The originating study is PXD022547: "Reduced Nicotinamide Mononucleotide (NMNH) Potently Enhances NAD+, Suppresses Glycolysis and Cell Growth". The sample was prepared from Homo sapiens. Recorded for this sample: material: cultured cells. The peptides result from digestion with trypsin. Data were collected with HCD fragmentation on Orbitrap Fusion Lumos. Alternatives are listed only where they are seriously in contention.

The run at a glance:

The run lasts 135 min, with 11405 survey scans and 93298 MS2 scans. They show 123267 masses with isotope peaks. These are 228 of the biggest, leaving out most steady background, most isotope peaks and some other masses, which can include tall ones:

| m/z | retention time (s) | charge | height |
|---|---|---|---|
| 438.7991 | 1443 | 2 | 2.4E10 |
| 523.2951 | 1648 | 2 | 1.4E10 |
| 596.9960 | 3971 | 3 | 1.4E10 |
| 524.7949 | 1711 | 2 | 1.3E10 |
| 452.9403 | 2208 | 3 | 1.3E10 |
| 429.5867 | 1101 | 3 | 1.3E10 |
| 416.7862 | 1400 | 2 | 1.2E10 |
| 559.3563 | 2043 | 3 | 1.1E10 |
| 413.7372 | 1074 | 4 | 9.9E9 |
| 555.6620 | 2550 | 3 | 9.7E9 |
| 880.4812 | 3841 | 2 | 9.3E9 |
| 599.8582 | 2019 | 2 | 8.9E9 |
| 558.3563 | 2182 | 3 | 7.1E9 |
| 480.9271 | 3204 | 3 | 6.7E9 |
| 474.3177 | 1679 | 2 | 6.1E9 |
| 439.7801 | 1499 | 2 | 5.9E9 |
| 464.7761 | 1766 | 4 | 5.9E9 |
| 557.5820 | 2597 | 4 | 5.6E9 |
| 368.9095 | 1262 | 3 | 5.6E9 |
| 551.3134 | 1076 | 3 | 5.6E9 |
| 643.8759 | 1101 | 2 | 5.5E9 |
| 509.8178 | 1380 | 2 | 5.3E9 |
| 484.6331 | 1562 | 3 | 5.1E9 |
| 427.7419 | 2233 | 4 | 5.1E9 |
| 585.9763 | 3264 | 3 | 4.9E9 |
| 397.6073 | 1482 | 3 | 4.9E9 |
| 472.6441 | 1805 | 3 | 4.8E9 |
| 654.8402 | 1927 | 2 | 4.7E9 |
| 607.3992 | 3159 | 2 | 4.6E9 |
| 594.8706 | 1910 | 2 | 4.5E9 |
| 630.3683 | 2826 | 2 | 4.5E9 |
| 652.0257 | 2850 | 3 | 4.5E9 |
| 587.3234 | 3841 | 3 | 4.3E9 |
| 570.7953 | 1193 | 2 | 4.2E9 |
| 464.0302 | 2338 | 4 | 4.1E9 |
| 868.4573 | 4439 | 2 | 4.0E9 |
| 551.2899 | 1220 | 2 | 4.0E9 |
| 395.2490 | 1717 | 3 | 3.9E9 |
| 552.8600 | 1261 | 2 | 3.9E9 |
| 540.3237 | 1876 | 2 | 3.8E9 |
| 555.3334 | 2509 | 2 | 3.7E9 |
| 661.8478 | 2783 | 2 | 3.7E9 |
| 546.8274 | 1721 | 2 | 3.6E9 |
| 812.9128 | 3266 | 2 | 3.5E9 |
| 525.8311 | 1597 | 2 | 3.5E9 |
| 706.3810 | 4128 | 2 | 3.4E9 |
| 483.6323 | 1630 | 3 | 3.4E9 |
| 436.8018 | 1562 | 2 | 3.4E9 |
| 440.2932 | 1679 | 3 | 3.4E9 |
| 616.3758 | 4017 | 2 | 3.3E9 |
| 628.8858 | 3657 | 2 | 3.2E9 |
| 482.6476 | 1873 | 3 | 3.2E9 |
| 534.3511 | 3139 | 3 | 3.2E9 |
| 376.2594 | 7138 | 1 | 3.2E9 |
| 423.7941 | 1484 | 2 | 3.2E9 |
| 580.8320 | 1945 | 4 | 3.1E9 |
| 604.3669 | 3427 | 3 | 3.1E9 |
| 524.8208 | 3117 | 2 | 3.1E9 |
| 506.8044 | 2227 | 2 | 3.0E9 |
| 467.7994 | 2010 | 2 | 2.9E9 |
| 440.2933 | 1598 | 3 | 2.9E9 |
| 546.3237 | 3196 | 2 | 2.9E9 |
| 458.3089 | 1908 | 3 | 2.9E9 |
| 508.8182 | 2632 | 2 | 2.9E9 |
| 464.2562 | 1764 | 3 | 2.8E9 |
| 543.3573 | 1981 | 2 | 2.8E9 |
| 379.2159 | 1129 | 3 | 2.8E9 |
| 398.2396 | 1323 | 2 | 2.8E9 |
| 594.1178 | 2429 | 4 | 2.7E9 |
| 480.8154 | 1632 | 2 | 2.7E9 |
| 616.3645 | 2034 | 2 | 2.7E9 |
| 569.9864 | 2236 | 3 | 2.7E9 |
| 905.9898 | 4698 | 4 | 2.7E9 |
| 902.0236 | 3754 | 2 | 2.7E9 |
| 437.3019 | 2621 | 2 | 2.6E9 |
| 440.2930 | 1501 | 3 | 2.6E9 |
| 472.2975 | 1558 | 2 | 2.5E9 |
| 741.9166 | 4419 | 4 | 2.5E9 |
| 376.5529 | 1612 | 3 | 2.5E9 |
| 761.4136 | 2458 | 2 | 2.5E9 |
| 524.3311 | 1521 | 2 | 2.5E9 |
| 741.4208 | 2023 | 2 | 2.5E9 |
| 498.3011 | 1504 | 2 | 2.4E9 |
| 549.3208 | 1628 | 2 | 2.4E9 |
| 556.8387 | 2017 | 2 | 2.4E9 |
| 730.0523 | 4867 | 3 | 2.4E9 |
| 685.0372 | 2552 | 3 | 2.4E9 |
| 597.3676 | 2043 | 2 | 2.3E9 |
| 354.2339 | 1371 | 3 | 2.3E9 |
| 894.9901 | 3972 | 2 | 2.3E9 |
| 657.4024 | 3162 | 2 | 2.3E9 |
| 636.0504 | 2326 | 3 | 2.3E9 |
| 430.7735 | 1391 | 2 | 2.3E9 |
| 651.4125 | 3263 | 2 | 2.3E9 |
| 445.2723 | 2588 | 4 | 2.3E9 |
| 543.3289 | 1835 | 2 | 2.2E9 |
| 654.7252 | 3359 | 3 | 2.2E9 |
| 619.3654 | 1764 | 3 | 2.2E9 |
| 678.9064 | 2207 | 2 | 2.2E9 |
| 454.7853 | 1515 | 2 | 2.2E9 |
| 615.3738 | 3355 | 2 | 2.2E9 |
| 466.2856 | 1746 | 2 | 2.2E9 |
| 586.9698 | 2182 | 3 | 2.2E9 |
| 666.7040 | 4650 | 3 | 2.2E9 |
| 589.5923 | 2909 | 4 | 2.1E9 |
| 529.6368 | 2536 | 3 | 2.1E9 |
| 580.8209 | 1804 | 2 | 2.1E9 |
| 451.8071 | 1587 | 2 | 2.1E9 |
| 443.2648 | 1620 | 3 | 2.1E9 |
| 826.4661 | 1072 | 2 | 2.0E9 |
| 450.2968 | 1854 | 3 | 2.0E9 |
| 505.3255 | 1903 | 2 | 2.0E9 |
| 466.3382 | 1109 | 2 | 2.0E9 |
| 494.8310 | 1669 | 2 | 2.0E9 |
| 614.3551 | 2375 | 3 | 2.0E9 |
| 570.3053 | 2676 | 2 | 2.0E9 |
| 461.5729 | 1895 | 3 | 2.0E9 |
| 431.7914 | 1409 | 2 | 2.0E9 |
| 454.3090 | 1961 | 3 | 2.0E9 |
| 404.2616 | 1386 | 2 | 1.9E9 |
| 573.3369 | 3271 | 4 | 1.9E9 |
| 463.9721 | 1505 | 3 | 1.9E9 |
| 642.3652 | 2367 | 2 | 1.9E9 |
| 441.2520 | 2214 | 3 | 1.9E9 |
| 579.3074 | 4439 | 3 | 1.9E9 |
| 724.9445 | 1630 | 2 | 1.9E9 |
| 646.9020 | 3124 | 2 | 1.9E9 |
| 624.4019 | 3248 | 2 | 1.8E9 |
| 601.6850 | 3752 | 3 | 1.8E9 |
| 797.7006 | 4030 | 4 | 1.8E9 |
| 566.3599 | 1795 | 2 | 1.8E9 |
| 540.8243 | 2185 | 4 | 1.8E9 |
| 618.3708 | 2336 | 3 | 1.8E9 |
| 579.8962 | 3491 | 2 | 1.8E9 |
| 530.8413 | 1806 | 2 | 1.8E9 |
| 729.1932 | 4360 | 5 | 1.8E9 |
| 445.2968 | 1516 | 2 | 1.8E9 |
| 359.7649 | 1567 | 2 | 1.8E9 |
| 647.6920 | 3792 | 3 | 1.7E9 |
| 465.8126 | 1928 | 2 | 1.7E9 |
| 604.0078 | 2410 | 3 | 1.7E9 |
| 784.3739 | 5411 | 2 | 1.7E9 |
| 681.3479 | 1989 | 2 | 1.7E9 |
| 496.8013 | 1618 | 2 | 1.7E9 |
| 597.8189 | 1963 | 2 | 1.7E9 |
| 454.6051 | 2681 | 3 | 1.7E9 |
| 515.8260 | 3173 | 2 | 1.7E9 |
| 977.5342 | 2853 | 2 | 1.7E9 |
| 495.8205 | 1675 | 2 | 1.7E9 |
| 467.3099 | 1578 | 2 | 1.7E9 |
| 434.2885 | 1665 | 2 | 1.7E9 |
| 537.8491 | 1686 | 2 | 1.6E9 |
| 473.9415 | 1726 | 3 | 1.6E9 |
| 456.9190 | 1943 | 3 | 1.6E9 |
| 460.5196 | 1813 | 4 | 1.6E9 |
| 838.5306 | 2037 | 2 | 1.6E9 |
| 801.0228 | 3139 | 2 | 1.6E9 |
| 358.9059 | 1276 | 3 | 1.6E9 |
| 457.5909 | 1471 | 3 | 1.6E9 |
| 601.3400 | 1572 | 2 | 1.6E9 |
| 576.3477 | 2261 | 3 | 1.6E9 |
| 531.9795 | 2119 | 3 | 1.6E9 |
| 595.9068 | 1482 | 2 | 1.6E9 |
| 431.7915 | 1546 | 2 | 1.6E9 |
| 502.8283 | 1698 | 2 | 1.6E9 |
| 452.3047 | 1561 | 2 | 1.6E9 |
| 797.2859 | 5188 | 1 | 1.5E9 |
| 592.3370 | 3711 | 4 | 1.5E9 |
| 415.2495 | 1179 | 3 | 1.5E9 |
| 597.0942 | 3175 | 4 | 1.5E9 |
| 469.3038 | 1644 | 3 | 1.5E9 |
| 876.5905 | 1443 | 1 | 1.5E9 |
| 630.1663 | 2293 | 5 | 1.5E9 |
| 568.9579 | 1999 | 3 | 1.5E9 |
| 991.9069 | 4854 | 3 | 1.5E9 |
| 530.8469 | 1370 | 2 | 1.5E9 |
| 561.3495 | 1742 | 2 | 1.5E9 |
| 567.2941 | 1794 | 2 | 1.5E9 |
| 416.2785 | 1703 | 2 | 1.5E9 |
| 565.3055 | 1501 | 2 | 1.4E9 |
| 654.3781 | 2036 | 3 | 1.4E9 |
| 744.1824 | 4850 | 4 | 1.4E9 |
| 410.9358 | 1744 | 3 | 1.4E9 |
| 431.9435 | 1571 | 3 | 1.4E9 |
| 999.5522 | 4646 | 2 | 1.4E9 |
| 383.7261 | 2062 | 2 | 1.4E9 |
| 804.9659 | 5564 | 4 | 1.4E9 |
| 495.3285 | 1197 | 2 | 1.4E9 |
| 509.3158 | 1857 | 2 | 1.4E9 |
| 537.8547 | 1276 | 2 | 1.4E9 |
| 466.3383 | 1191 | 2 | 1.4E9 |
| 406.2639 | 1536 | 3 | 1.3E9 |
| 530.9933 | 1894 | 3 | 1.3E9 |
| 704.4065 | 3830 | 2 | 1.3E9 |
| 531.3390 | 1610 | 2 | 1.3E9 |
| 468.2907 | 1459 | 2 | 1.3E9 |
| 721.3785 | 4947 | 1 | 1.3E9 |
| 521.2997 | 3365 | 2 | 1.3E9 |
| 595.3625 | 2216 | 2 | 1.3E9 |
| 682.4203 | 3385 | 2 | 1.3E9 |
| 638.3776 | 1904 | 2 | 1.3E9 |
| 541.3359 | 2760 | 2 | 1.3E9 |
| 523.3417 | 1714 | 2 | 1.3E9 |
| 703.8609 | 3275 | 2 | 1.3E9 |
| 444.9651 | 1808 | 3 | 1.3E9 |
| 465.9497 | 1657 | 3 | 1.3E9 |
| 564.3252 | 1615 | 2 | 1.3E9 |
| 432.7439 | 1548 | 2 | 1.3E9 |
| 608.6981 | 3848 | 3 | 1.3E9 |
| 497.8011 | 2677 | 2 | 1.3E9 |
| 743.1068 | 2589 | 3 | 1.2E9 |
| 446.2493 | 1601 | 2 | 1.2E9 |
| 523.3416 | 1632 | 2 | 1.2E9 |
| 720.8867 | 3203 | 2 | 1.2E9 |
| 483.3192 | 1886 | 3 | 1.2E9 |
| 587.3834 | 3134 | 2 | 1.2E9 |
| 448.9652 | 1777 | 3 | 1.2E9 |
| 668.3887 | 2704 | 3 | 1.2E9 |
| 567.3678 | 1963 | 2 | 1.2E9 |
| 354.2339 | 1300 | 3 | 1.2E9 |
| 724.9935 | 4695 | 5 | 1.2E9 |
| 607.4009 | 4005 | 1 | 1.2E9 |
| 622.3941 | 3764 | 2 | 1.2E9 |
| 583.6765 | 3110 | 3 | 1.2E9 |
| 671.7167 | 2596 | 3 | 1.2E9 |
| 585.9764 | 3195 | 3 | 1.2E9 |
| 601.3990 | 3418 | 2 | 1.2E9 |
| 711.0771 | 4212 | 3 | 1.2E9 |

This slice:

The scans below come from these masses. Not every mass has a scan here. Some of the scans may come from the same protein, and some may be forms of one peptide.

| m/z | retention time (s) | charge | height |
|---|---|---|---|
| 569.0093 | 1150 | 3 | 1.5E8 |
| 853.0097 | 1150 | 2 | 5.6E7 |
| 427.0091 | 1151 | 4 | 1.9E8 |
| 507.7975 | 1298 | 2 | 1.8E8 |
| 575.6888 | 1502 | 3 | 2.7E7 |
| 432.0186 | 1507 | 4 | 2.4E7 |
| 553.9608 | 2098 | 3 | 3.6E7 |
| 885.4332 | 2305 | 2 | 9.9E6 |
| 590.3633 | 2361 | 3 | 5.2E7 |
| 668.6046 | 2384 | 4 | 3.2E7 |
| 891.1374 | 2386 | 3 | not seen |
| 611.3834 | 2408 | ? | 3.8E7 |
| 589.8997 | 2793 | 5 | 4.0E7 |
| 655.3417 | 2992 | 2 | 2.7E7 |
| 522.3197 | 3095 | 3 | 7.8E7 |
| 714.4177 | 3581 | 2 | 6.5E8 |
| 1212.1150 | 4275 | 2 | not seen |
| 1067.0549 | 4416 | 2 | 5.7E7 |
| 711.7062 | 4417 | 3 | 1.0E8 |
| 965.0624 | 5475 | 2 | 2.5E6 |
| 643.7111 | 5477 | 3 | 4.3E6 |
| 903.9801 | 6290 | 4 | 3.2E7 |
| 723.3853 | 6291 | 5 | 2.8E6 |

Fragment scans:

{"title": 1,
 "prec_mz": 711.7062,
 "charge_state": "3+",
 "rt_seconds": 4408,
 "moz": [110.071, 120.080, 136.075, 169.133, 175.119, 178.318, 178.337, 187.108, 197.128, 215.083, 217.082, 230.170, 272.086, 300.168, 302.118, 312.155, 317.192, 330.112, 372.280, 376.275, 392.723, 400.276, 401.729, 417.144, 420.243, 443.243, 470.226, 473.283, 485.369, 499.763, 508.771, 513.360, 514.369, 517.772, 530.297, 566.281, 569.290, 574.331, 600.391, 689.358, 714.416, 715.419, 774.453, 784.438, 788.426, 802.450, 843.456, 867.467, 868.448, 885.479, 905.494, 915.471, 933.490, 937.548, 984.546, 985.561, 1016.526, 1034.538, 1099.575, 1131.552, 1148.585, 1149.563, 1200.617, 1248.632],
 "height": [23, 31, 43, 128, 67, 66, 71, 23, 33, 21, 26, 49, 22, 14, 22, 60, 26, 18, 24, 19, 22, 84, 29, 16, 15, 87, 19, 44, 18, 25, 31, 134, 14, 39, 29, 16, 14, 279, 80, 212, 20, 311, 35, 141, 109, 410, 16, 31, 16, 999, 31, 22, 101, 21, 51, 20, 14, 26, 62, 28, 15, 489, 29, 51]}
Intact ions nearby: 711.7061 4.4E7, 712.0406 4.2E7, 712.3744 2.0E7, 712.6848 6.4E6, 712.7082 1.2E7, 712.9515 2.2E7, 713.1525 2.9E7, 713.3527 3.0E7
Labelled peaks: 885.48 -> y9, 1149.56 -> b9, 802.45 -> b6, 715.42 -> b5, 574.33 -> y6, 689.36 -> y7, 784.44 -> b6-H2O, 513.36 -> b3, 169.13 -> int(VP-CO), 788.43 -> y8, 933.49 -> b7, 443.24 -> y9^2, 400.28 -> b2, 600.39 -> b4, 175.12 -> y1, 1099.58 -> y11, 312.16 -> int(DVP), 984.55 -> y10, 1248.63 -> b10, 230.17 -> tag ion, 473.28 -> y5, 774.45 -> a6, 197.13 -> int(VP), 867.47 -> y9-H2O, 905.49 -> a7, 1200.62 -> y12, 1131.55 -> b9-H2O, 1034.54 -> b8, 217.08 -> int(TD), 317.19 -> y3, 372.28 -> a2, 470.23 -> int(PVDTG), 485.37 -> a3, 868.45 -> y9-NH3, 1016.53 -> b8-H2O, 569.29 -> int(PVDTGV), 300.17 -> y3-NH3
Possible peptides:
  [TMT6plex]-GLLSDSMTDVPVDTGVAAR (firm)
From: Tumor protein D54 (TPD52L2, O43399)

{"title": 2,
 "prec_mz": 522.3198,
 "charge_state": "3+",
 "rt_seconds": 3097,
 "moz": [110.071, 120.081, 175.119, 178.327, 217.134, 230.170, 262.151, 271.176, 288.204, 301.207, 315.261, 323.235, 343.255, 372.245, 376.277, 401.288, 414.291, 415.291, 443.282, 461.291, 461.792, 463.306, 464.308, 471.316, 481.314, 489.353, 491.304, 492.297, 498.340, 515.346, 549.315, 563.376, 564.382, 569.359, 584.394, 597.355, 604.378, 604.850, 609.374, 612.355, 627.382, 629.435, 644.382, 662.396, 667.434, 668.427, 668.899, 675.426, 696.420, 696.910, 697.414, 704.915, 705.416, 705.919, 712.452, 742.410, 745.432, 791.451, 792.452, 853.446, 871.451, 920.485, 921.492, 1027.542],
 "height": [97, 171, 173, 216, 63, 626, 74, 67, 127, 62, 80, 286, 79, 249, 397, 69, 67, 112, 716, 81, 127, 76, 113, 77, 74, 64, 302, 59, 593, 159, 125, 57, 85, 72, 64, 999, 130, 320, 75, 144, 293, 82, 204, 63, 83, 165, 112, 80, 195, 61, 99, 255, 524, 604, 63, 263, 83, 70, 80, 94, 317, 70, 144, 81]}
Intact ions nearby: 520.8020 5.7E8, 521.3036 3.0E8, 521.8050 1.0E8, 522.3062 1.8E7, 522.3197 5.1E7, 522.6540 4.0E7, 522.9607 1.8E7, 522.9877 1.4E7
Labelled peaks: 230.17 -> tag ion, 376.28 -> y1, 323.24 -> y3^2, 644.38 -> b4, 120.08 -> immonium F, 461.29 -> y5^2, 315.26 -> a1, 343.26 -> b1, 920.49 -> b6, 791.45 -> b5, 414.29 -> b2
Possible peptides:
  [TMT6plex]-LATEFELRK[TMT6plex] (good)
From: CCR4-NOT transcription complex subunit 1 (CNOT1, A5YKK6)
Probable co-eluting peptide: [TMT6plex]-AAAPGVEDEPLLR [z=3] - 175.12 -> y1, 288.20 -> y2, 372.25 -> b2, 401.29 -> y3, 443.28 -> b3, 498.34 -> y4, 597.36 -> b5, 627.38 -> y5, 742.41 -> y6, 871.45 -> y7, 1027.54 -> y9

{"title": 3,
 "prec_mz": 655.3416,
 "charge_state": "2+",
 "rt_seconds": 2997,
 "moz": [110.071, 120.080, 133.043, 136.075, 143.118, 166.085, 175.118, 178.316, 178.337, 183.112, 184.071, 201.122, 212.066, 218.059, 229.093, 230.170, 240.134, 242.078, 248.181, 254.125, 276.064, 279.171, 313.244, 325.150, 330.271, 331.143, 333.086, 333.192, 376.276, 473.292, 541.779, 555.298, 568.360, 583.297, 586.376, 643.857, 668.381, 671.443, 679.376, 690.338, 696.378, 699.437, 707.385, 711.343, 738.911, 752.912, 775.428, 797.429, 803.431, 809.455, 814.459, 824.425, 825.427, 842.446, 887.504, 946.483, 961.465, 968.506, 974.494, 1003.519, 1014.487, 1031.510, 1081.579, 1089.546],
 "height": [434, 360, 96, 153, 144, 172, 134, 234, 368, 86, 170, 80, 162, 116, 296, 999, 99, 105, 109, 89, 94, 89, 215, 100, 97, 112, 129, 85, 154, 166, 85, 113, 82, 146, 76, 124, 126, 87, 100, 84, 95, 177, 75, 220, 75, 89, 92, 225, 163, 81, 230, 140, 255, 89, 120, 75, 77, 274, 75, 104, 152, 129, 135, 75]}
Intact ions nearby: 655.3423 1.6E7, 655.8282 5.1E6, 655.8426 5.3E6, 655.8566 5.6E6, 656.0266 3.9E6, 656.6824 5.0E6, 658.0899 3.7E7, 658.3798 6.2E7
Labelled peaks: 230.17 -> tag ion, 120.08 -> immonium F, 229.09 -> b2, 968.51 -> y6, 814.46 -> b5, 797.43 -> b5-NH3, 699.44 -> b4, 166.09 -> y1, 212.07 -> b2-NH3, 1014.49 -> b7-NH3, 1081.58 -> y7, 1031.51 -> b7, 333.09 -> int(DC[Carbamidomethyl]G), 331.14 -> int(C[Carbamidomethyl]GL), 1003.52 -> a7, 325.15 -> b3-NH3, 133.04 -> immonium C(cam), 279.17 -> y2, 671.44 -> a4, 690.34 -> int(K[TMT6plex]DC[Carbamidomethyl]G), 586.38 -> int(LK[TMT6plex]D), 974.49 -> b6
Possible peptides:
  NNLK[TMT6plex]DC[Carbamidomethyl]GLF (firm)
From: Guanine nucleotide-binding protein G(i) subunit alpha-1 (GNAI1, P63096) (or a close relative)

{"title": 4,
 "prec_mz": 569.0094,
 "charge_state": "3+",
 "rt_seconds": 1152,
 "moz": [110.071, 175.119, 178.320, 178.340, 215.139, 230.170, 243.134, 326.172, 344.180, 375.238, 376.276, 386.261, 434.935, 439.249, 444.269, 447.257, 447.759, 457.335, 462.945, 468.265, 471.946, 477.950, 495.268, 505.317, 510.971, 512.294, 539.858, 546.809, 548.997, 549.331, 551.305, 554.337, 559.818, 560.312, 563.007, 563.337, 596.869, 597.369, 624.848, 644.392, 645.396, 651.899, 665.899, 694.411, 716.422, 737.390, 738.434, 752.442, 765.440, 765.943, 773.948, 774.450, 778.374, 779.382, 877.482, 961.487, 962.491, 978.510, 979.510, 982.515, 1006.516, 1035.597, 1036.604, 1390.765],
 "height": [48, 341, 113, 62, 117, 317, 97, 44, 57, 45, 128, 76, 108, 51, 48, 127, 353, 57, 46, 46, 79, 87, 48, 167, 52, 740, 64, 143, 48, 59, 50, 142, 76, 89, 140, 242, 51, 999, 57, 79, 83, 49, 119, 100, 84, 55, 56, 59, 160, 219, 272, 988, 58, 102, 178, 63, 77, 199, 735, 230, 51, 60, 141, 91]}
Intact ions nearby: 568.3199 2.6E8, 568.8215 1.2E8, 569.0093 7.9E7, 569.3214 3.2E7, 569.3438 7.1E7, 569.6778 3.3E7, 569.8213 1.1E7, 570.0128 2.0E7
Labelled peaks: 597.37 -> b6^2, 512.29 -> y4, 175.12 -> y1, 230.17 -> tag ion, 563.34 -> prec-NH3^3, 563.01 -> prec-H2O^3, 665.90 -> b7^2, 716.42 -> b8^2, 539.86 -> b5^2, 457.34 -> b2, 624.85 -> y8^2, 495.27 -> y4-NH3, 110.07 -> immonium H, 375.24 -> y3
Possible peptides:
  VK[TMT6plex]YTK[TMT6plex]DHTVR (firm)
From: Transcription intermediary factor 1-beta (TRIM28, Q13263)

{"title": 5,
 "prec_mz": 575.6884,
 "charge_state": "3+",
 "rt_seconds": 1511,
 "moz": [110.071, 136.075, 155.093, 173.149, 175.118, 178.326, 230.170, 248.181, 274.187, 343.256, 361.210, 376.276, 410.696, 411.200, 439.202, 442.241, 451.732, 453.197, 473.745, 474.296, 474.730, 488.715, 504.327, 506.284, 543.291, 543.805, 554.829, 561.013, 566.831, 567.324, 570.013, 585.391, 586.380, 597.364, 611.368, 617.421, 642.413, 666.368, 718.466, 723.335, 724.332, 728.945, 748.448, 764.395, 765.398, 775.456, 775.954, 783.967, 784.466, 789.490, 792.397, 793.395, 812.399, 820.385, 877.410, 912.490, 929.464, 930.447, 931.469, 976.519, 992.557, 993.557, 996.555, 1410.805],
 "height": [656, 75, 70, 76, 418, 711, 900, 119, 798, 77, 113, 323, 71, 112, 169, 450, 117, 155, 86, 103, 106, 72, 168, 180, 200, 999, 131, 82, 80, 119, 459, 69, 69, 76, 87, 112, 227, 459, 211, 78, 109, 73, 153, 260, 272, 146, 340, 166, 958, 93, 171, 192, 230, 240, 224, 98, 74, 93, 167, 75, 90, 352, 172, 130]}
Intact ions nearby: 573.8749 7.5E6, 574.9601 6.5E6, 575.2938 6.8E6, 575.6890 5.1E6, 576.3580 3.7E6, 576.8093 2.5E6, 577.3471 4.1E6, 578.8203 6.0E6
Labelled peaks: 230.17 -> tag ion, 110.07 -> immonium H, 570.01 -> prec-NH3^3, 442.24 -> b4, 376.28 -> y1, 642.41 -> y7^2, 718.47 -> y4, 554.83 -> b8^2, 617.42 -> y3, 611.37 -> b9^2
Possible peptides:
  RLGDK[TMT6plex]HATLQK[TMT6plex] (fair)
From: Transcription intermediary factor 1-beta (TRIM28, Q13263), if the peptide is right

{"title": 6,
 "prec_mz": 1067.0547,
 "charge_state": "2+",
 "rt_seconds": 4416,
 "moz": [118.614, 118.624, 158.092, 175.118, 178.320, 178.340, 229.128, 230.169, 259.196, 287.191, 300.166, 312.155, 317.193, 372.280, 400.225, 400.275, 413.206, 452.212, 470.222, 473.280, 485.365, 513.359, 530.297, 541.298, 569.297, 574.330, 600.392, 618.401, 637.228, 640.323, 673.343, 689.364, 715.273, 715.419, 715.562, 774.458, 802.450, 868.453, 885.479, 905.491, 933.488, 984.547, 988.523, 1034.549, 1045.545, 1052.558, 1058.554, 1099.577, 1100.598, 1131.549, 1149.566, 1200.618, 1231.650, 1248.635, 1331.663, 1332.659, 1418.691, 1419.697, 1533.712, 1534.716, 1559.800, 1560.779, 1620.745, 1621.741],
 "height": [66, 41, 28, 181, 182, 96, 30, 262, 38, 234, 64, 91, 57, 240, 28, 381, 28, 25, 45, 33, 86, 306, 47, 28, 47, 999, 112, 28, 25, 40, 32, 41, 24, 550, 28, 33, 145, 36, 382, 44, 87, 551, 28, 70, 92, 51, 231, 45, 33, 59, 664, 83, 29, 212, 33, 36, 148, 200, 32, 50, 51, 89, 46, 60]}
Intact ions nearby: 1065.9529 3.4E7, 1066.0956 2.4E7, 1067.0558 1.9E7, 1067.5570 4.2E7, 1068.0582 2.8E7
Same neutral mass as scan 1, in a different charge state and at about the same time. Recurring here: scan 1's y3, y5, y6, y7, y9, y10, y11 and y12.
Labelled peaks: 574.33 -> y6, 1149.57 -> b9, 984.55 -> y10, 715.42 -> b5, 885.48 -> y9, 400.28 -> b2, 513.36 -> b3, 230.17 -> tag ion, 372.28 -> a2, 287.19 -> b1, 1248.64 -> b10, 1419.70 -> y14 iso1, 175.12 -> y1, 1418.69 -> y14, 802.45 -> b6, 600.39 -> b4, 312.16 -> int(DVP), 933.49 -> b7, 485.37 -> a3, 1200.62 -> y12, 300.17 -> y3-NH3, 1621.74 -> y16 iso1, 1131.55 -> b9-H2O, 317.19 -> y3, 1534.72 -> y15 iso1, 569.30 -> int(PVDTGV), 1620.75 -> y16, 470.22 -> int(PVDTG), 1099.58 -> y11, 905.49 -> a7, 689.36 -> y7, 259.20 -> a1, 1332.66 -> y13 iso1, 868.45 -> y9-NH3, 473.28 -> y5, 774.46 -> a6, 1331.66 -> y13, 1533.71 -> y15, 229.13 -> y2-NH3, 158.09 -> y1-NH3, 413.21 -> int(TDVP)
Possible peptides:
  [TMT6plex]-GLLSDSMTDVPVDTGVAAR (firm)
From: Tumor protein D54 (TPD52L2, O43399)

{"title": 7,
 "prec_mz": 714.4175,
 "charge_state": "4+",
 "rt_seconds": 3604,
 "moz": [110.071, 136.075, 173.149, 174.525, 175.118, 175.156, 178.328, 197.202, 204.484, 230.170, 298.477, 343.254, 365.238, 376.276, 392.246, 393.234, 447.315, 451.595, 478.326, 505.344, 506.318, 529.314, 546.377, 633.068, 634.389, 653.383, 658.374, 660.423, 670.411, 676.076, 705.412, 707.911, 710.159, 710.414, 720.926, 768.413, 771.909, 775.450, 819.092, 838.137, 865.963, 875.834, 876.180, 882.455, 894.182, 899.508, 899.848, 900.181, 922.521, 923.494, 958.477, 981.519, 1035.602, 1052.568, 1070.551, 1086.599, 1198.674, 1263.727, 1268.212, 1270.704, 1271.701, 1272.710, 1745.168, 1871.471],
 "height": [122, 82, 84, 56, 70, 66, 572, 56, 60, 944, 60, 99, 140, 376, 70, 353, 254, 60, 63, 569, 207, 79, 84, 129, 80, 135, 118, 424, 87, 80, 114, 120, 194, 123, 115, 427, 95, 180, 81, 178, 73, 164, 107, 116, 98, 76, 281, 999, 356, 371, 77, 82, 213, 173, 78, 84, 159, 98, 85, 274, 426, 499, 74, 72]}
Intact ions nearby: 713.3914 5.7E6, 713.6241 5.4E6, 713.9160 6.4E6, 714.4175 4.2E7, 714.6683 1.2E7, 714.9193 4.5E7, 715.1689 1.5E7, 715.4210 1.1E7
Labelled peaks: 230.17 -> tag ion, 505.34 -> y4^2, 376.28 -> y1, 923.49 -> b12^2, 710.16 -> prec-NH3^4, 838.14 -> y15^3, 1052.57 -> b14-H2O^2, 633.07 -> y10^3, 710.41 -> prec-NH3^4 iso1, 707.91 -> b8^2, 658.37 -> b7^2, 720.93 -> y8^2, 343.25 -> b1, 670.41 -> y7^2, 136.08 -> immonium Y, 676.08 -> y11^3, 529.31 -> b3, 958.48 -> b6, 865.96 -> b11^2
Possible peptides:
  [TMT6plex]-LGEWNEK[TMT6plex]VTQSDLYK[TMT6plex]K[TMT6plex] (firm)
From: Tumor protein D54 (TPD52L2, O43399)
Probable co-eluting peptide: [TMT6plex]-YIFDNVAK[TMT6plex] [z=2] - 447.32 -> y2, 506.32 -> b2, 546.38 -> y3, 653.38 -> b3, 660.42 -> y4, 768.41 -> b4, 775.45 -> y5, 882.46 -> b5, 922.52 -> y6, 981.52 -> b6, 1035.60 -> y7

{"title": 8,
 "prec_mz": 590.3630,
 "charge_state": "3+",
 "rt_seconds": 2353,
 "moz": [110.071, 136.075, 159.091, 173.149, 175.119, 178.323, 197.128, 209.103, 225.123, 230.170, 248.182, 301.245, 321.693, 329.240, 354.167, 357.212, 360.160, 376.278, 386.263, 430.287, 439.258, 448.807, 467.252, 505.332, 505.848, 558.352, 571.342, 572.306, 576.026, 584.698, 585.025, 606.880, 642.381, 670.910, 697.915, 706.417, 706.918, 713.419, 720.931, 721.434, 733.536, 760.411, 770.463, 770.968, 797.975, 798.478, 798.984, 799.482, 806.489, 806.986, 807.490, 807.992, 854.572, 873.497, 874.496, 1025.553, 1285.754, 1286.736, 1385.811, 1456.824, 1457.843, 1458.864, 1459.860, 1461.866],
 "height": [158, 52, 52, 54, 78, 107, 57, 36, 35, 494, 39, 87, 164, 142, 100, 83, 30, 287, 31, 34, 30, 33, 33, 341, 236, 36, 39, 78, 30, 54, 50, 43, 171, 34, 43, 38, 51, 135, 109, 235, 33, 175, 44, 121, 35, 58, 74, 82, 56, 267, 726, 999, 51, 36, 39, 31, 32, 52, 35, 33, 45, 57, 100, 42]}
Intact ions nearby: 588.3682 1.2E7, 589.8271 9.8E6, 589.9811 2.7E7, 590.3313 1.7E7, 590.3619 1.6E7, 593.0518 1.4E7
Labelled peaks: 230.17 -> tag ion, 376.28 -> y1, 760.41 -> b5, 329.24 -> b1, 720.93 -> y8^2, 301.25 -> a1, 584.70 -> prec-NH3^3, 136.08 -> immonium Y, 874.50 -> b6 iso1, 873.50 -> b6, 558.35 -> b3, 430.29 -> b2, 733.54 -> y2, 448.81 -> y3^2
Possible peptides:
  [TMT6plex]-VTQSDLYK[TMT6plex]K[TMT6plex] (firm)
From: Tumor protein D54 (TPD52L2, O43399)

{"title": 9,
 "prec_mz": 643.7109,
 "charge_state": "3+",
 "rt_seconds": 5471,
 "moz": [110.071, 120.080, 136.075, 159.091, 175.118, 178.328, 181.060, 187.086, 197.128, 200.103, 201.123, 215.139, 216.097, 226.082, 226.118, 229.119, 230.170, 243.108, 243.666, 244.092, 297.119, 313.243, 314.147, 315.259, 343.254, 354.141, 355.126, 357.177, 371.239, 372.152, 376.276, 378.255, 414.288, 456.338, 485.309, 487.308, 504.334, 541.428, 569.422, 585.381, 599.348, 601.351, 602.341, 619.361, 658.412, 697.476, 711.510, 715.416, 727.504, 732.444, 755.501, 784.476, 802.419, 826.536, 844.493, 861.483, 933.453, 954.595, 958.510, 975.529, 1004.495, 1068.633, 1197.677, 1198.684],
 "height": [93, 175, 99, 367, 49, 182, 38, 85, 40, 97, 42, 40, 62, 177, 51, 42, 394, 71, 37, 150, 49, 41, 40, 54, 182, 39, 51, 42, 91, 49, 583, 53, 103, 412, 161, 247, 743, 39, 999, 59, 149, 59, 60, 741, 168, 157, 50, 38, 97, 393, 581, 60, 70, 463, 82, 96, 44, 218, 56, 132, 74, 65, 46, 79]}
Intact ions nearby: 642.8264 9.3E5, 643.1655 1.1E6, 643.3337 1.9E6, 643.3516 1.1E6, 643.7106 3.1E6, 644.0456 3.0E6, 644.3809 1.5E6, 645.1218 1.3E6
Labelled peaks: 569.42 -> b3, 504.33 -> y2, 619.36 -> y3, 376.28 -> y1, 755.50 -> b4, 826.54 -> b5, 456.34 -> b2, 230.17 -> tag ion, 732.44 -> y4, 159.09 -> immonium W, 487.31 -> y2-NH3, 954.60 -> b6, 343.25 -> b1, 226.08 -> int(NE-H2O), 244.09 -> int(NE), 975.53 -> y6, 200.10 -> int(AQ), 727.50 -> a4, 861.48 -> y5, 243.11 -> int(QN), 1068.63 -> b7, 216.10 -> int(NE-CO), 601.35 -> y3-H2O, 958.51 -> y6-NH3, 315.26 -> a1, 372.15 -> int(QNE), 1197.68 -> b8, 229.12 -> int(LD), 357.18 -> int(NEL), 201.12 -> int(LD-CO), 314.15 -> int(AQN), 354.14 -> int(QNE-H2O), 541.43 -> a3, 715.42 -> y4-NH3
Possible peptides:
  [TMT6plex]-LLLWAQNELDQK[TMT6plex] (firm)
From: Glucose-induced degradation protein 8 homolog (GID8, Q9NWU2)

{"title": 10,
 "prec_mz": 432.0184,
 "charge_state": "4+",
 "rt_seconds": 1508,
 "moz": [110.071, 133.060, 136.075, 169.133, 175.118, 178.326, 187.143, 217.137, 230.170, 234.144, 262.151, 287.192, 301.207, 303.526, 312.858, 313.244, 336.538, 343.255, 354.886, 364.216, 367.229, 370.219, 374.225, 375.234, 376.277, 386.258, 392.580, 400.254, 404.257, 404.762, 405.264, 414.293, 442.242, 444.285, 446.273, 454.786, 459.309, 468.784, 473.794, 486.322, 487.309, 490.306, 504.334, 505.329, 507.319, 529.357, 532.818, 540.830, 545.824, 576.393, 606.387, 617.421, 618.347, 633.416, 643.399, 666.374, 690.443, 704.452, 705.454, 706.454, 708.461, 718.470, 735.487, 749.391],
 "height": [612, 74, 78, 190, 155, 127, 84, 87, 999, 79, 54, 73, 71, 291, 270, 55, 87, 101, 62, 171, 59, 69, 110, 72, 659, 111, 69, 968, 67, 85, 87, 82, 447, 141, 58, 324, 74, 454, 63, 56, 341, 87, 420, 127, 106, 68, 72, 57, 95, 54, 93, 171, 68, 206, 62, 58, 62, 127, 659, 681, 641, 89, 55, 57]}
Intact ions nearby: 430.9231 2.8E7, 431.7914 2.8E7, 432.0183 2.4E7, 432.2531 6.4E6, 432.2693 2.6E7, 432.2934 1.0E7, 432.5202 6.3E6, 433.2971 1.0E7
Labelled peaks: 230.17 -> tag ion, 400.25 -> b5^2, 376.28 -> y1, 110.07 -> immonium H, 468.78 -> b6^2, 442.24 -> b4, 504.33 -> y2, 487.31 -> y2-NH3, 312.86 -> b6^3, 633.42 -> y7-H2O^2, 617.42 -> y3, 545.82 -> b8-H2O^2, 718.47 -> y4, 336.54 -> b7^3, 370.22 -> b8^3, 643.40 -> int(LGDK[TMT6plex]), 486.32 -> y2-H2O
Possible peptides:
  RLGDK[TMT6plex]HATLQK[TMT6plex] (firm)
From: Transcription intermediary factor 1-beta (TRIM28, Q13263)

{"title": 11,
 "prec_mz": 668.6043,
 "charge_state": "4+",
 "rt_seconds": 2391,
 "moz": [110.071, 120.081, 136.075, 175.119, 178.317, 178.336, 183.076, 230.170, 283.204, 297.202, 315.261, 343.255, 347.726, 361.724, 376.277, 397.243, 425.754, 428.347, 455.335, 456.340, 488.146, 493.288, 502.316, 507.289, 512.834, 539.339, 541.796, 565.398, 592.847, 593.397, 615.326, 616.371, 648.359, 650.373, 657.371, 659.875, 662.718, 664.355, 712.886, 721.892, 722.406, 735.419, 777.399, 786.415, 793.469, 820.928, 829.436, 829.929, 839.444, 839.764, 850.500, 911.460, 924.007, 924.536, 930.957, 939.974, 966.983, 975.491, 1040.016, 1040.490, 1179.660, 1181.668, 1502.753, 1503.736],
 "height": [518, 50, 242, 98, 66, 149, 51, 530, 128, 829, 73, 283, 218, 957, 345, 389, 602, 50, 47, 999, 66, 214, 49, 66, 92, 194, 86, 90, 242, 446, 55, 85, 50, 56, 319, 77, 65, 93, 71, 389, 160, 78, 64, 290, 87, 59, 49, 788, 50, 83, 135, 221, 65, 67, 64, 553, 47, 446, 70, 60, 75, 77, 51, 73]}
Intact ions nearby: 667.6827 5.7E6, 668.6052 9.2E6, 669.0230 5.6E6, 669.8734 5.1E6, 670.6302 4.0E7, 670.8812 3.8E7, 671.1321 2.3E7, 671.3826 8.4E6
Labelled peaks: 456.34 -> b2, 361.72 -> b4^2, 297.20 -> b3^2, 829.93 -> y9^2, 425.75 -> b6^2, 939.97 -> y11^2, 230.17 -> tag ion, 110.07 -> immonium H, 593.40 -> b3, 975.49 -> y12^2, 721.89 -> y7^2, 397.24 -> b5^2, 376.28 -> y1, 657.37 -> y6^2, 786.42 -> y8^2, 343.26 -> b1, 136.08 -> immonium Y, 592.85 -> y5^2, 911.46 -> y10^2, 539.34 -> y2, 850.50 -> b6, 664.36 -> prec-NH3^4, 512.83 -> y4^2, 565.40 -> a3, 793.47 -> b5, 541.80 -> b8-H2O^2, 315.26 -> a1, 712.89 -> y7-H2O^2, 1040.02 -> y13^2, 507.29 -> b7^2, 777.40 -> y8-H2O^2, 930.96 -> y11-H2O^2, 820.93 -> y9-H2O^2, 650.37 -> y3-NH3, 615.33 -> b9^2, 648.36 -> y6-H2O^2, 428.35 -> a2, 966.98 -> y12-NH3^2
Possible peptides:
  [TMT6plex]-IIHEAGYSEEEC[Carbamidomethyl]K[TMT6plex]QYK[TMT6plex] (firm)
From: Guanine nucleotide-binding protein G(i) subunit alpha-1 (GNAI1, P63096)

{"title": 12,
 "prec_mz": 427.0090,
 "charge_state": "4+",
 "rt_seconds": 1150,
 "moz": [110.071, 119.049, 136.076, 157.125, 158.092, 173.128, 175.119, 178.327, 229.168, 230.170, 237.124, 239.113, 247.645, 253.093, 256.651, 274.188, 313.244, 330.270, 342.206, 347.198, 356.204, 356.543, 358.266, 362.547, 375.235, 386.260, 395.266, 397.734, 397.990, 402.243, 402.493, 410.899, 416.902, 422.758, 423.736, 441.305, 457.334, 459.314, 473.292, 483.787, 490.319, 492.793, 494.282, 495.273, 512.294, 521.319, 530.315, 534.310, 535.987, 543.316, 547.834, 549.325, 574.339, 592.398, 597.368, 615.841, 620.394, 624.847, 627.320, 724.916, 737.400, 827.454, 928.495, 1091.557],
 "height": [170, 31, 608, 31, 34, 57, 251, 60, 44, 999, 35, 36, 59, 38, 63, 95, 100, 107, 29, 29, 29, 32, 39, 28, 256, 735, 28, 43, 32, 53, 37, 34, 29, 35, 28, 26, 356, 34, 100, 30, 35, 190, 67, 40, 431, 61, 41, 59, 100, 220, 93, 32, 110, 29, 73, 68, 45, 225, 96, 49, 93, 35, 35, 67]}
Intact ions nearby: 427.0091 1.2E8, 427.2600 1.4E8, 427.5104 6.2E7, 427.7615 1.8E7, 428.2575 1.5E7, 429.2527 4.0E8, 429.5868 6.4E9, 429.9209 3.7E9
The same neutral mass as scan 4, in a different charge state and at about the same time. The peaks in common include that scan's b2, b6^2, y1, y3, y4 and y8^2.
Labelled peaks: 230.17 -> tag ion, 136.08 -> immonium Y, 512.29 -> y4, 457.33 -> b2, 375.24 -> y3, 175.12 -> y1, 624.85 -> y8^2, 543.32 -> y7^2, 492.79 -> y6^2, 110.07 -> immonium H, 574.34 -> int(TK[TMT6plex]D), 473.29 -> int(K[TMT6plex]D), 535.99 -> y9^3, 627.32 -> y5, 274.19 -> y2, 737.40 -> int(YTK[TMT6plex]D), 597.37 -> b6^2, 615.84 -> y8-H2O^2, 494.28 -> y4-H2O, 256.65 -> y4^2, 247.65 -> y4-H2O^2, 534.31 -> y7-H2O^2, 402.24 -> y9^4, 620.39 -> b3, 229.17 -> b2^2, 253.09 -> int(DH), 402.49 -> y9^4 iso1, 239.11 -> int(HT), 459.31 -> int(TK[TMT6plex]), 158.09 -> y1-NH3, 483.79 -> y6-H2O^2, 592.40 -> a3, 416.90 -> y8^3, 362.55 -> y7^3, 441.31 -> int(TK[TMT6plex]-H2O)
Possible peptides:
  VK[TMT6plex]YTK[TMT6plex]DHTVR (firm)
From: Transcription intermediary factor 1-beta (TRIM28, Q13263)

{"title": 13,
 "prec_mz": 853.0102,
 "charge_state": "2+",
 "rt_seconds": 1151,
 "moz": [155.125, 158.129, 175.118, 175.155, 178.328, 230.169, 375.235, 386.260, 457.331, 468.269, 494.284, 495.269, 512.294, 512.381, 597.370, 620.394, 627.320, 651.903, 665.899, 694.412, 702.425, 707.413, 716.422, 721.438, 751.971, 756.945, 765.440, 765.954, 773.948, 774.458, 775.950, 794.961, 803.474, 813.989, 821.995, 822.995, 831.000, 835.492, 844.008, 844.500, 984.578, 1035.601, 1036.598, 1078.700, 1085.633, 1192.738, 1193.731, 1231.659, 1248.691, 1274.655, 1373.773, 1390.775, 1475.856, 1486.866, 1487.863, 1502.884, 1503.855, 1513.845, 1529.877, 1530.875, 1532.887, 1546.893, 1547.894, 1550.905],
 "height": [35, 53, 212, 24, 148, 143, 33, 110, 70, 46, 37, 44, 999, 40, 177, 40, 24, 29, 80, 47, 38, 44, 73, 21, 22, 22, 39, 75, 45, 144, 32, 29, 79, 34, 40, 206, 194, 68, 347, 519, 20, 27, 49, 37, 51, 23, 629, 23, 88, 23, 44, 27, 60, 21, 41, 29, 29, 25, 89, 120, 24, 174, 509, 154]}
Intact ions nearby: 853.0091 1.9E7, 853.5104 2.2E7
Same neutral mass as scan 4, in a different charge state and at about the same time. The peaks in common include that scan's b2, b6^2, b7^2, b8^2, y1, y3 and y4.
Labelled peaks: 512.29 -> y4, 1193.73 -> b6, 844.50 -> prec-NH3^2, 844.01 -> prec-H2O^2, 175.12 -> y1, 597.37 -> b6^2, 230.17 -> tag ion, 1248.69 -> y8, 665.90 -> b7^2, 803.47 -> y9^2, 765.95 -> b9^2, 716.42 -> b8^2, 457.33 -> b2, 1085.63 -> y7, 707.41 -> b8-H2O^2, 495.27 -> y4-NH3, 620.39 -> b3, 1078.70 -> b5, 494.28 -> y4-H2O, 375.24 -> y3, 794.96 -> y9-NH3^2, 627.32 -> y5, 1231.66 -> y8-NH3, 756.95 -> b9-H2O^2, 721.44 -> b4, 984.58 -> y6
Possible peptides:
  VK[TMT6plex]YTK[TMT6plex]DHTVR (firm)
From: Transcription intermediary factor 1-beta (TRIM28, Q13263)

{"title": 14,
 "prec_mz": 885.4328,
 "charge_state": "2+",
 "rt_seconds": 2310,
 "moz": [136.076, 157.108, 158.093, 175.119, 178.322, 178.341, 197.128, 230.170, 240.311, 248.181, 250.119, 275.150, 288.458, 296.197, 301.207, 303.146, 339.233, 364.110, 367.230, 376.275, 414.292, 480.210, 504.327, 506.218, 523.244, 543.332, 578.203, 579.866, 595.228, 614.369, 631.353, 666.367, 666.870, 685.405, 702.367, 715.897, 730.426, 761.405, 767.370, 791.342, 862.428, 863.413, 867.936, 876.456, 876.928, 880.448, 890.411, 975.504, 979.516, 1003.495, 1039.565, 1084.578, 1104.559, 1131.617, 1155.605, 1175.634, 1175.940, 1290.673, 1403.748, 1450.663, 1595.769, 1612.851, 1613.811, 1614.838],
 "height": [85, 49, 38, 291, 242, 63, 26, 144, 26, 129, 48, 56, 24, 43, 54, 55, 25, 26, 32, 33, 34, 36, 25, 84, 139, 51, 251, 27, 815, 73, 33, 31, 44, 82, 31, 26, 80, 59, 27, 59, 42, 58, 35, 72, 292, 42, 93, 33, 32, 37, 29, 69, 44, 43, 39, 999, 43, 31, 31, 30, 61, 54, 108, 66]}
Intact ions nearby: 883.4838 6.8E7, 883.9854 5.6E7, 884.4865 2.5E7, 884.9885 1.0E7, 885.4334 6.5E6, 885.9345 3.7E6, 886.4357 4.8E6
Labelled peaks: 1175.63 -> y10, 595.23 -> b4, 876.93 -> prec-NH3^2, 175.12 -> y1, 578.20 -> b4-NH3, 890.41 -> b7, 136.08 -> immonium Y, 1595.77 -> b13, 791.34 -> b6, 863.41 -> y7-NH3, 303.15 -> b2-NH3, 157.11 -> y1-H2O, 1104.56 -> b9, 296.20 -> int(PVV), 880.45 -> y7, 862.43 -> y7-H2O, 158.09 -> y1-NH3, 1003.50 -> b8, 480.21 -> b3, 975.50 -> a8, 979.52 -> y8, 1290.67 -> y11, 767.37 -> y6, 197.13 -> int(PV)
Possible peptides:
  RYC[Carbamidomethyl]DPVVLTYQAER (firm)
From: CCR4-NOT transcription complex subunit 1 (CNOT1, A5YKK6)

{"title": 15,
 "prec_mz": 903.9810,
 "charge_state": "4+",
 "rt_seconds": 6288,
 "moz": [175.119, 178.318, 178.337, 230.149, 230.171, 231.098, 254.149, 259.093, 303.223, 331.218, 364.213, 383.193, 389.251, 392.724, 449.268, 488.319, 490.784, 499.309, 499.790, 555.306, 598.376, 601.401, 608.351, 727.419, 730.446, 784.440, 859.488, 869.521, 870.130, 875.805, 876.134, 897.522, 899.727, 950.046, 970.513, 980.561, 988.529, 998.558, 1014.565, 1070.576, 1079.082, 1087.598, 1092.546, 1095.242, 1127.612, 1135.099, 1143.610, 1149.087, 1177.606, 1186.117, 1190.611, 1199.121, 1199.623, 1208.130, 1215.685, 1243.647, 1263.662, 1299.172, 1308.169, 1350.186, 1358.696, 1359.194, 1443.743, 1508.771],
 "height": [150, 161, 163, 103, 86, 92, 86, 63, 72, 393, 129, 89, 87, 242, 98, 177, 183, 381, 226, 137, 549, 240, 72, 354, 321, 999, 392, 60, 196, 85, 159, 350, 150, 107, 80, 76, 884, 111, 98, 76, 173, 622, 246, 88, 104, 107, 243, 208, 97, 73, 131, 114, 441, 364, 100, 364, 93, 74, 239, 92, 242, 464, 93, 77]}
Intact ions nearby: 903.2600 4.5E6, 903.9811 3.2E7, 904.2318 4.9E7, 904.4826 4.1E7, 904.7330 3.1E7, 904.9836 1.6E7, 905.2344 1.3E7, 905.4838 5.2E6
Labelled peaks: 988.53 -> y8, 1087.60 -> y9, 859.49 -> y7, 730.45 -> y6, 601.40 -> y5, 488.32 -> y4, 876.13 -> b22^3 iso1, 175.12 -> y1, 899.73 -> prec-NH3^4, 1263.66 -> b21^2, 389.25 -> y3, 230.17 -> tag ion, 875.81 -> b22^3, 970.51 -> y8-H2O, 1070.58 -> y9-NH3
Possible peptides:
  TPAVEGLTEAEEEELRAELTK[TMT6plex]VEEEIVTLR (good)
From: Tumor protein D54 (TPD52L2, O43399)

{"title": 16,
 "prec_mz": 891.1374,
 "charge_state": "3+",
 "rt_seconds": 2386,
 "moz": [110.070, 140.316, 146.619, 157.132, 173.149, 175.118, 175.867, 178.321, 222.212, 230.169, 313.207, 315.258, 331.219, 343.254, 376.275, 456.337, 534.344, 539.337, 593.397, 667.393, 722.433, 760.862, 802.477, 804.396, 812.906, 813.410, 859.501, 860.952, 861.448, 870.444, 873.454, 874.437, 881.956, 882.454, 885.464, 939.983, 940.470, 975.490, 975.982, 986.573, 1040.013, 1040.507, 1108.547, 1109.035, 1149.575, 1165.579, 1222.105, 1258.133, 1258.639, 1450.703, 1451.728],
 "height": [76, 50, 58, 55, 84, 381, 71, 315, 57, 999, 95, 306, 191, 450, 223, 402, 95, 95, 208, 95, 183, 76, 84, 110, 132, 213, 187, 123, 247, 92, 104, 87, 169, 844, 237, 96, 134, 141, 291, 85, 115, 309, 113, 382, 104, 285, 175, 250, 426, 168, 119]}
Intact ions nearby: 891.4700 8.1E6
The same neutral mass as scan 11, in a different charge state and at about the same time. Shared peaks include scan 11's b1, b2, b3, y1, y2, y11^2, y12^2 and y13^2.
Labelled peaks: 230.17 -> tag ion, 343.25 -> b1, 456.34 -> b2, 315.26 -> a1, 885.46 -> prec-NH3^3, 376.28 -> y1, 593.40 -> b3, 722.43 -> b4, 975.49 -> y12^2, 1040.01 -> y13^2, 1108.55 -> y14^2, 939.98 -> y11^2, 539.34 -> y2, 667.39 -> y3, 110.07 -> immonium H
Possible peptides:
  [TMT6plex]-IIHEAGYSEEEC[Carbamidomethyl]K[TMT6plex]QYK[TMT6plex] (firm)
From: Guanine nucleotide-binding protein G(i) subunit alpha-1 (GNAI1, P63096)

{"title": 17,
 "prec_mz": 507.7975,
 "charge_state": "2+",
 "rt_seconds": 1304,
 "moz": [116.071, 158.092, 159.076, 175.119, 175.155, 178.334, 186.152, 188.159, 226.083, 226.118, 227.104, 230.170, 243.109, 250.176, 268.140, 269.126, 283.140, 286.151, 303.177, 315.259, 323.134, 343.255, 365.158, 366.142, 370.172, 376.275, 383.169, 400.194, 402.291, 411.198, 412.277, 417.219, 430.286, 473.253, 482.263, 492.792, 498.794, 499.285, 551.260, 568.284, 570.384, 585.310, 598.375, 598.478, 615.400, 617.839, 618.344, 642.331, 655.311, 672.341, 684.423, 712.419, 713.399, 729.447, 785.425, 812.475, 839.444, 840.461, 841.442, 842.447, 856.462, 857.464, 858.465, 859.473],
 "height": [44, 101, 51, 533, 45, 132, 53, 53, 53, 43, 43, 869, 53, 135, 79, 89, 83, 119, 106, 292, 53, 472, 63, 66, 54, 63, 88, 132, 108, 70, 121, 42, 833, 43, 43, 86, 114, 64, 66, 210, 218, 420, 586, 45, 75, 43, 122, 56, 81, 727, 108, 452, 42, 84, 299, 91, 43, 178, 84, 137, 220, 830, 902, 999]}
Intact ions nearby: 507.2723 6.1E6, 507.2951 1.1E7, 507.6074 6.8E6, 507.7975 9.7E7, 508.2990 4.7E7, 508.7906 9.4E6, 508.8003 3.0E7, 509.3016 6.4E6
Labelled peaks: 230.17 -> tag ion, 430.29 -> b2, 672.34 -> y6, 598.38 -> b4, 175.12 -> y1, 343.26 -> b1, 712.42 -> b5, 585.31 -> y5, 315.26 -> a1, 570.38 -> a4, 568.28 -> y5-NH3, 400.19 -> y3-NH3, 412.28 -> b2-H2O, 286.15 -> y2-NH3, 498.79 -> prec-H2O^2, 684.42 -> a5, 402.29 -> a2, 303.18 -> y2, 158.09 -> y1-NH3, 283.14 -> int(PAN), 655.31 -> y6-NH3, 411.20 -> int(PANQ), 499.29 -> prec-NH3^2, 370.17 -> int(SPAN), 243.11 -> int(NQ), 417.22 -> y3
Possible peptides:
  [TMT6plex]-LSPANQR (firm)
From: Transcription intermediary factor 1-beta (TRIM28, Q13263)

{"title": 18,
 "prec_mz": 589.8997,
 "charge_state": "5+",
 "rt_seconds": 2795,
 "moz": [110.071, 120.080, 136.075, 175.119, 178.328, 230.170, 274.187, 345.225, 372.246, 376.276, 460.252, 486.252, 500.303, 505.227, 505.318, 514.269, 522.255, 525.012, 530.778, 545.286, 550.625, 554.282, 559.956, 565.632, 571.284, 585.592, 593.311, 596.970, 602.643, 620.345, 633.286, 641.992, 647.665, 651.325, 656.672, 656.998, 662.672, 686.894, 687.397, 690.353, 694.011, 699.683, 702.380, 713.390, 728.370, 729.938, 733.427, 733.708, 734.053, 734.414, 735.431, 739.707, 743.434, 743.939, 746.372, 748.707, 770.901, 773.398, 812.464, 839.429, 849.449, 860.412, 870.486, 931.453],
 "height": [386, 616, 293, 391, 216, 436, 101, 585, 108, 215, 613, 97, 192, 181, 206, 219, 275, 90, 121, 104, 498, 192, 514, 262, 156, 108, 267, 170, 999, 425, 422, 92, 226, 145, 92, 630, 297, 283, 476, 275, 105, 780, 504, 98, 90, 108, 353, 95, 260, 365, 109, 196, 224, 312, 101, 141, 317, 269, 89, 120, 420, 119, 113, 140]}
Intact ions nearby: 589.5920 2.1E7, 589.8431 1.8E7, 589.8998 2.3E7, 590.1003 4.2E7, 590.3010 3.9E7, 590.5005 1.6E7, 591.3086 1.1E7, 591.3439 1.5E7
Labelled peaks: 602.64 -> b11^3, 699.68 -> b13^3, 657.00 -> b12^3, 120.08 -> immonium F, 460.25 -> y4, 345.23 -> y3, 559.96 -> b10^3, 702.38 -> y6, 230.17 -> tag ion, 633.29 -> b3, 849.45 -> y7, 175.12 -> y1, 110.07 -> immonium H, 770.90 -> b9^2, 136.08 -> immonium Y, 514.27 -> b9^3, 505.23 -> b2, 571.28 -> y5-H2O, 748.71 -> b14^3, 931.45 -> b6, 839.43 -> b10^2, 860.41 -> b5, 274.19 -> y2, 746.37 -> b4, 713.39 -> b8^2
Possible peptides:
  [TMT6plex]-DC[Carbamidomethyl]QLNAHK[TMT6plex]DHQYQFLEDAVR (firm)
From: Transcription intermediary factor 1-beta (TRIM28, Q13263)
Probable co-eluting peptide: [TMT6plex]-AAQASDLEK[TMT6plex]IHLDEK[TMT6plex] [z=4] - 372.25 -> b2, 376.28 -> y1, 500.30 -> b3, 505.32 -> y2, 620.35 -> y3, 733.43 -> y4, 773.40 -> b6, 870.49 -> y5

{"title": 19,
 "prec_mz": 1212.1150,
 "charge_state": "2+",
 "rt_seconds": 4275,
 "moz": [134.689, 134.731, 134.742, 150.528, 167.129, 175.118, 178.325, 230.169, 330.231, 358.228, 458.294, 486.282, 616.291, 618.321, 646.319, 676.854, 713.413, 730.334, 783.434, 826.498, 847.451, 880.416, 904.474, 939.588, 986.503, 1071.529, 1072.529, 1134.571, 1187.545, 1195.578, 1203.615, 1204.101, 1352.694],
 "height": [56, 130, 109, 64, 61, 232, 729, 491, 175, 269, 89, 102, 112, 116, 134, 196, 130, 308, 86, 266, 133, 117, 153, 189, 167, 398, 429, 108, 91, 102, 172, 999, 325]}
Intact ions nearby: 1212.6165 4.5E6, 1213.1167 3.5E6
Labelled peaks: 230.17 -> tag ion, 1072.53 -> y8 iso1, 1071.53 -> y8, 1352.69 -> b7, 730.33 -> y5, 358.23 -> b1, 175.12 -> y1, 676.85 -> b7^2, 330.23 -> a1, 904.47 -> b11^2, 646.32 -> b3, 847.45 -> b10^2, 880.42 -> b5, 618.32 -> a3, 616.29 -> y4, 486.28 -> b2, 458.29 -> a2
Possible peptides:
  [TMT6plex]-QQC[Carbamidomethyl]FSK[TMT6plex]DIVENYFMR (firm)
From: Transcription intermediary factor 1-beta (TRIM28, Q13263)

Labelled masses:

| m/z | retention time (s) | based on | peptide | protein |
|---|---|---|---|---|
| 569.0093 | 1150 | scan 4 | VK[TMT6plex]YTK[TMT6plex]DHTVR | TRIM28 |
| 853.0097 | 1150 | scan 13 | VK[TMT6plex]YTK[TMT6plex]DHTVR | TRIM28 |
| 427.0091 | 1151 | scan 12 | VK[TMT6plex]YTK[TMT6plex]DHTVR | TRIM28 |
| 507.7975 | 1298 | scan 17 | [TMT6plex]-LSPANQR | TRIM28 |
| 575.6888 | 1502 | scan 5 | RLGDK[TMT6plex]HATLQK[TMT6plex] (uncertain) | TRIM28, if the peptide is right |
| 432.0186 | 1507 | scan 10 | RLGDK[TMT6plex]HATLQK[TMT6plex] | TRIM28 |
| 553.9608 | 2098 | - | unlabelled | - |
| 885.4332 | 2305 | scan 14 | RYC[Carbamidomethyl]DPVVLTYQAER | CNOT1 |
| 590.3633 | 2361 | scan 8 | [TMT6plex]-VTQSDLYK[TMT6plex]K[TMT6plex] | TPD52L2 |
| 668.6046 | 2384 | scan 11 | [TMT6plex]-IIHEAGYSEEEC[Carbamidomethyl]K[TMT6plex]QYK[TMT6plex] | GNAI1 |
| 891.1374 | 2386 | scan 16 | [TMT6plex]-IIHEAGYSEEEC[Carbamidomethyl]K[TMT6plex]QYK[TMT6plex] | GNAI1 |
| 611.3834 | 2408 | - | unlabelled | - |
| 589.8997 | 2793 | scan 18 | [TMT6plex]-DC[Carbamidomethyl]QLNAHK[TMT6plex]DHQYQFLEDAVR | TRIM28 |
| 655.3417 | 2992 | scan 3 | NNLK[TMT6plex]DC[Carbamidomethyl]GLF | GNAI1 (or a close relative) |
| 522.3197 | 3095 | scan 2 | [TMT6plex]-LATEFELRK[TMT6plex] | CNOT1 |
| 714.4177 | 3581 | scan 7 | [TMT6plex]-LGEWNEK[TMT6plex]VTQSDLYK[TMT6plex]K[TMT6plex] | TPD52L2 |
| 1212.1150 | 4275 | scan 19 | [TMT6plex]-QQC[Carbamidomethyl]FSK[TMT6plex]DIVENYFMR | TRIM28 |
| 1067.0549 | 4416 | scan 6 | [TMT6plex]-GLLSDSMTDVPVDTGVAAR | TPD52L2 |
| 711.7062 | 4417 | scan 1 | [TMT6plex]-GLLSDSMTDVPVDTGVAAR | TPD52L2 |
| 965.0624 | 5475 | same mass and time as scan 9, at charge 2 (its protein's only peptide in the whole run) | [TMT6plex]-LLLWAQNELDQK[TMT6plex] | GID8 (rests on one peptide) |
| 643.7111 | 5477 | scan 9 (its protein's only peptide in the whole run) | [TMT6plex]-LLLWAQNELDQK[TMT6plex] | GID8 (rests on one peptide) |
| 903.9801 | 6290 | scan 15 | TPAVEGLTEAEEEELRAELTK[TMT6plex]VEEEIVTLR | TPD52L2 |
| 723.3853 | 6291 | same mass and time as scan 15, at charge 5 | TPAVEGLTEAEEEELRAELTK[TMT6plex]VEEEIVTLR | TPD52L2 |

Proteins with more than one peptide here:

- Scans 1, 6, 7, 8 and 15: 4 peptides of Tumor protein D54 (TPD52L2, O43399). These scans cover residues 16-64 and 113-128 of its 206 residues.
- Scans 2 and 14: 2 peptides of CCR4-NOT transcription complex subunit 1 (CNOT1, A5YKK6). These scans cover residues 1523-1531 and 1539-1552 of its 2376 residues.
- Scans 3, 11 and 16: 2 peptides of Guanine nucleotide-binding protein G(i) subunit alpha-1 (GNAI1, P63096). These scans cover residues 55-70 and 346-354 of its 354 residues. 1 of the peptides could also come from a close relative.
- Scans 4, 10, 12, 13, 17, 18 and 19: 5 peptides of Transcription intermediary factor 1-beta (TRIM28, Q13263). These scans cover residues 122-136, 184-193, 231-250, 262-272 and 696-702 of its 835 residues. Scan 5 may belong here too.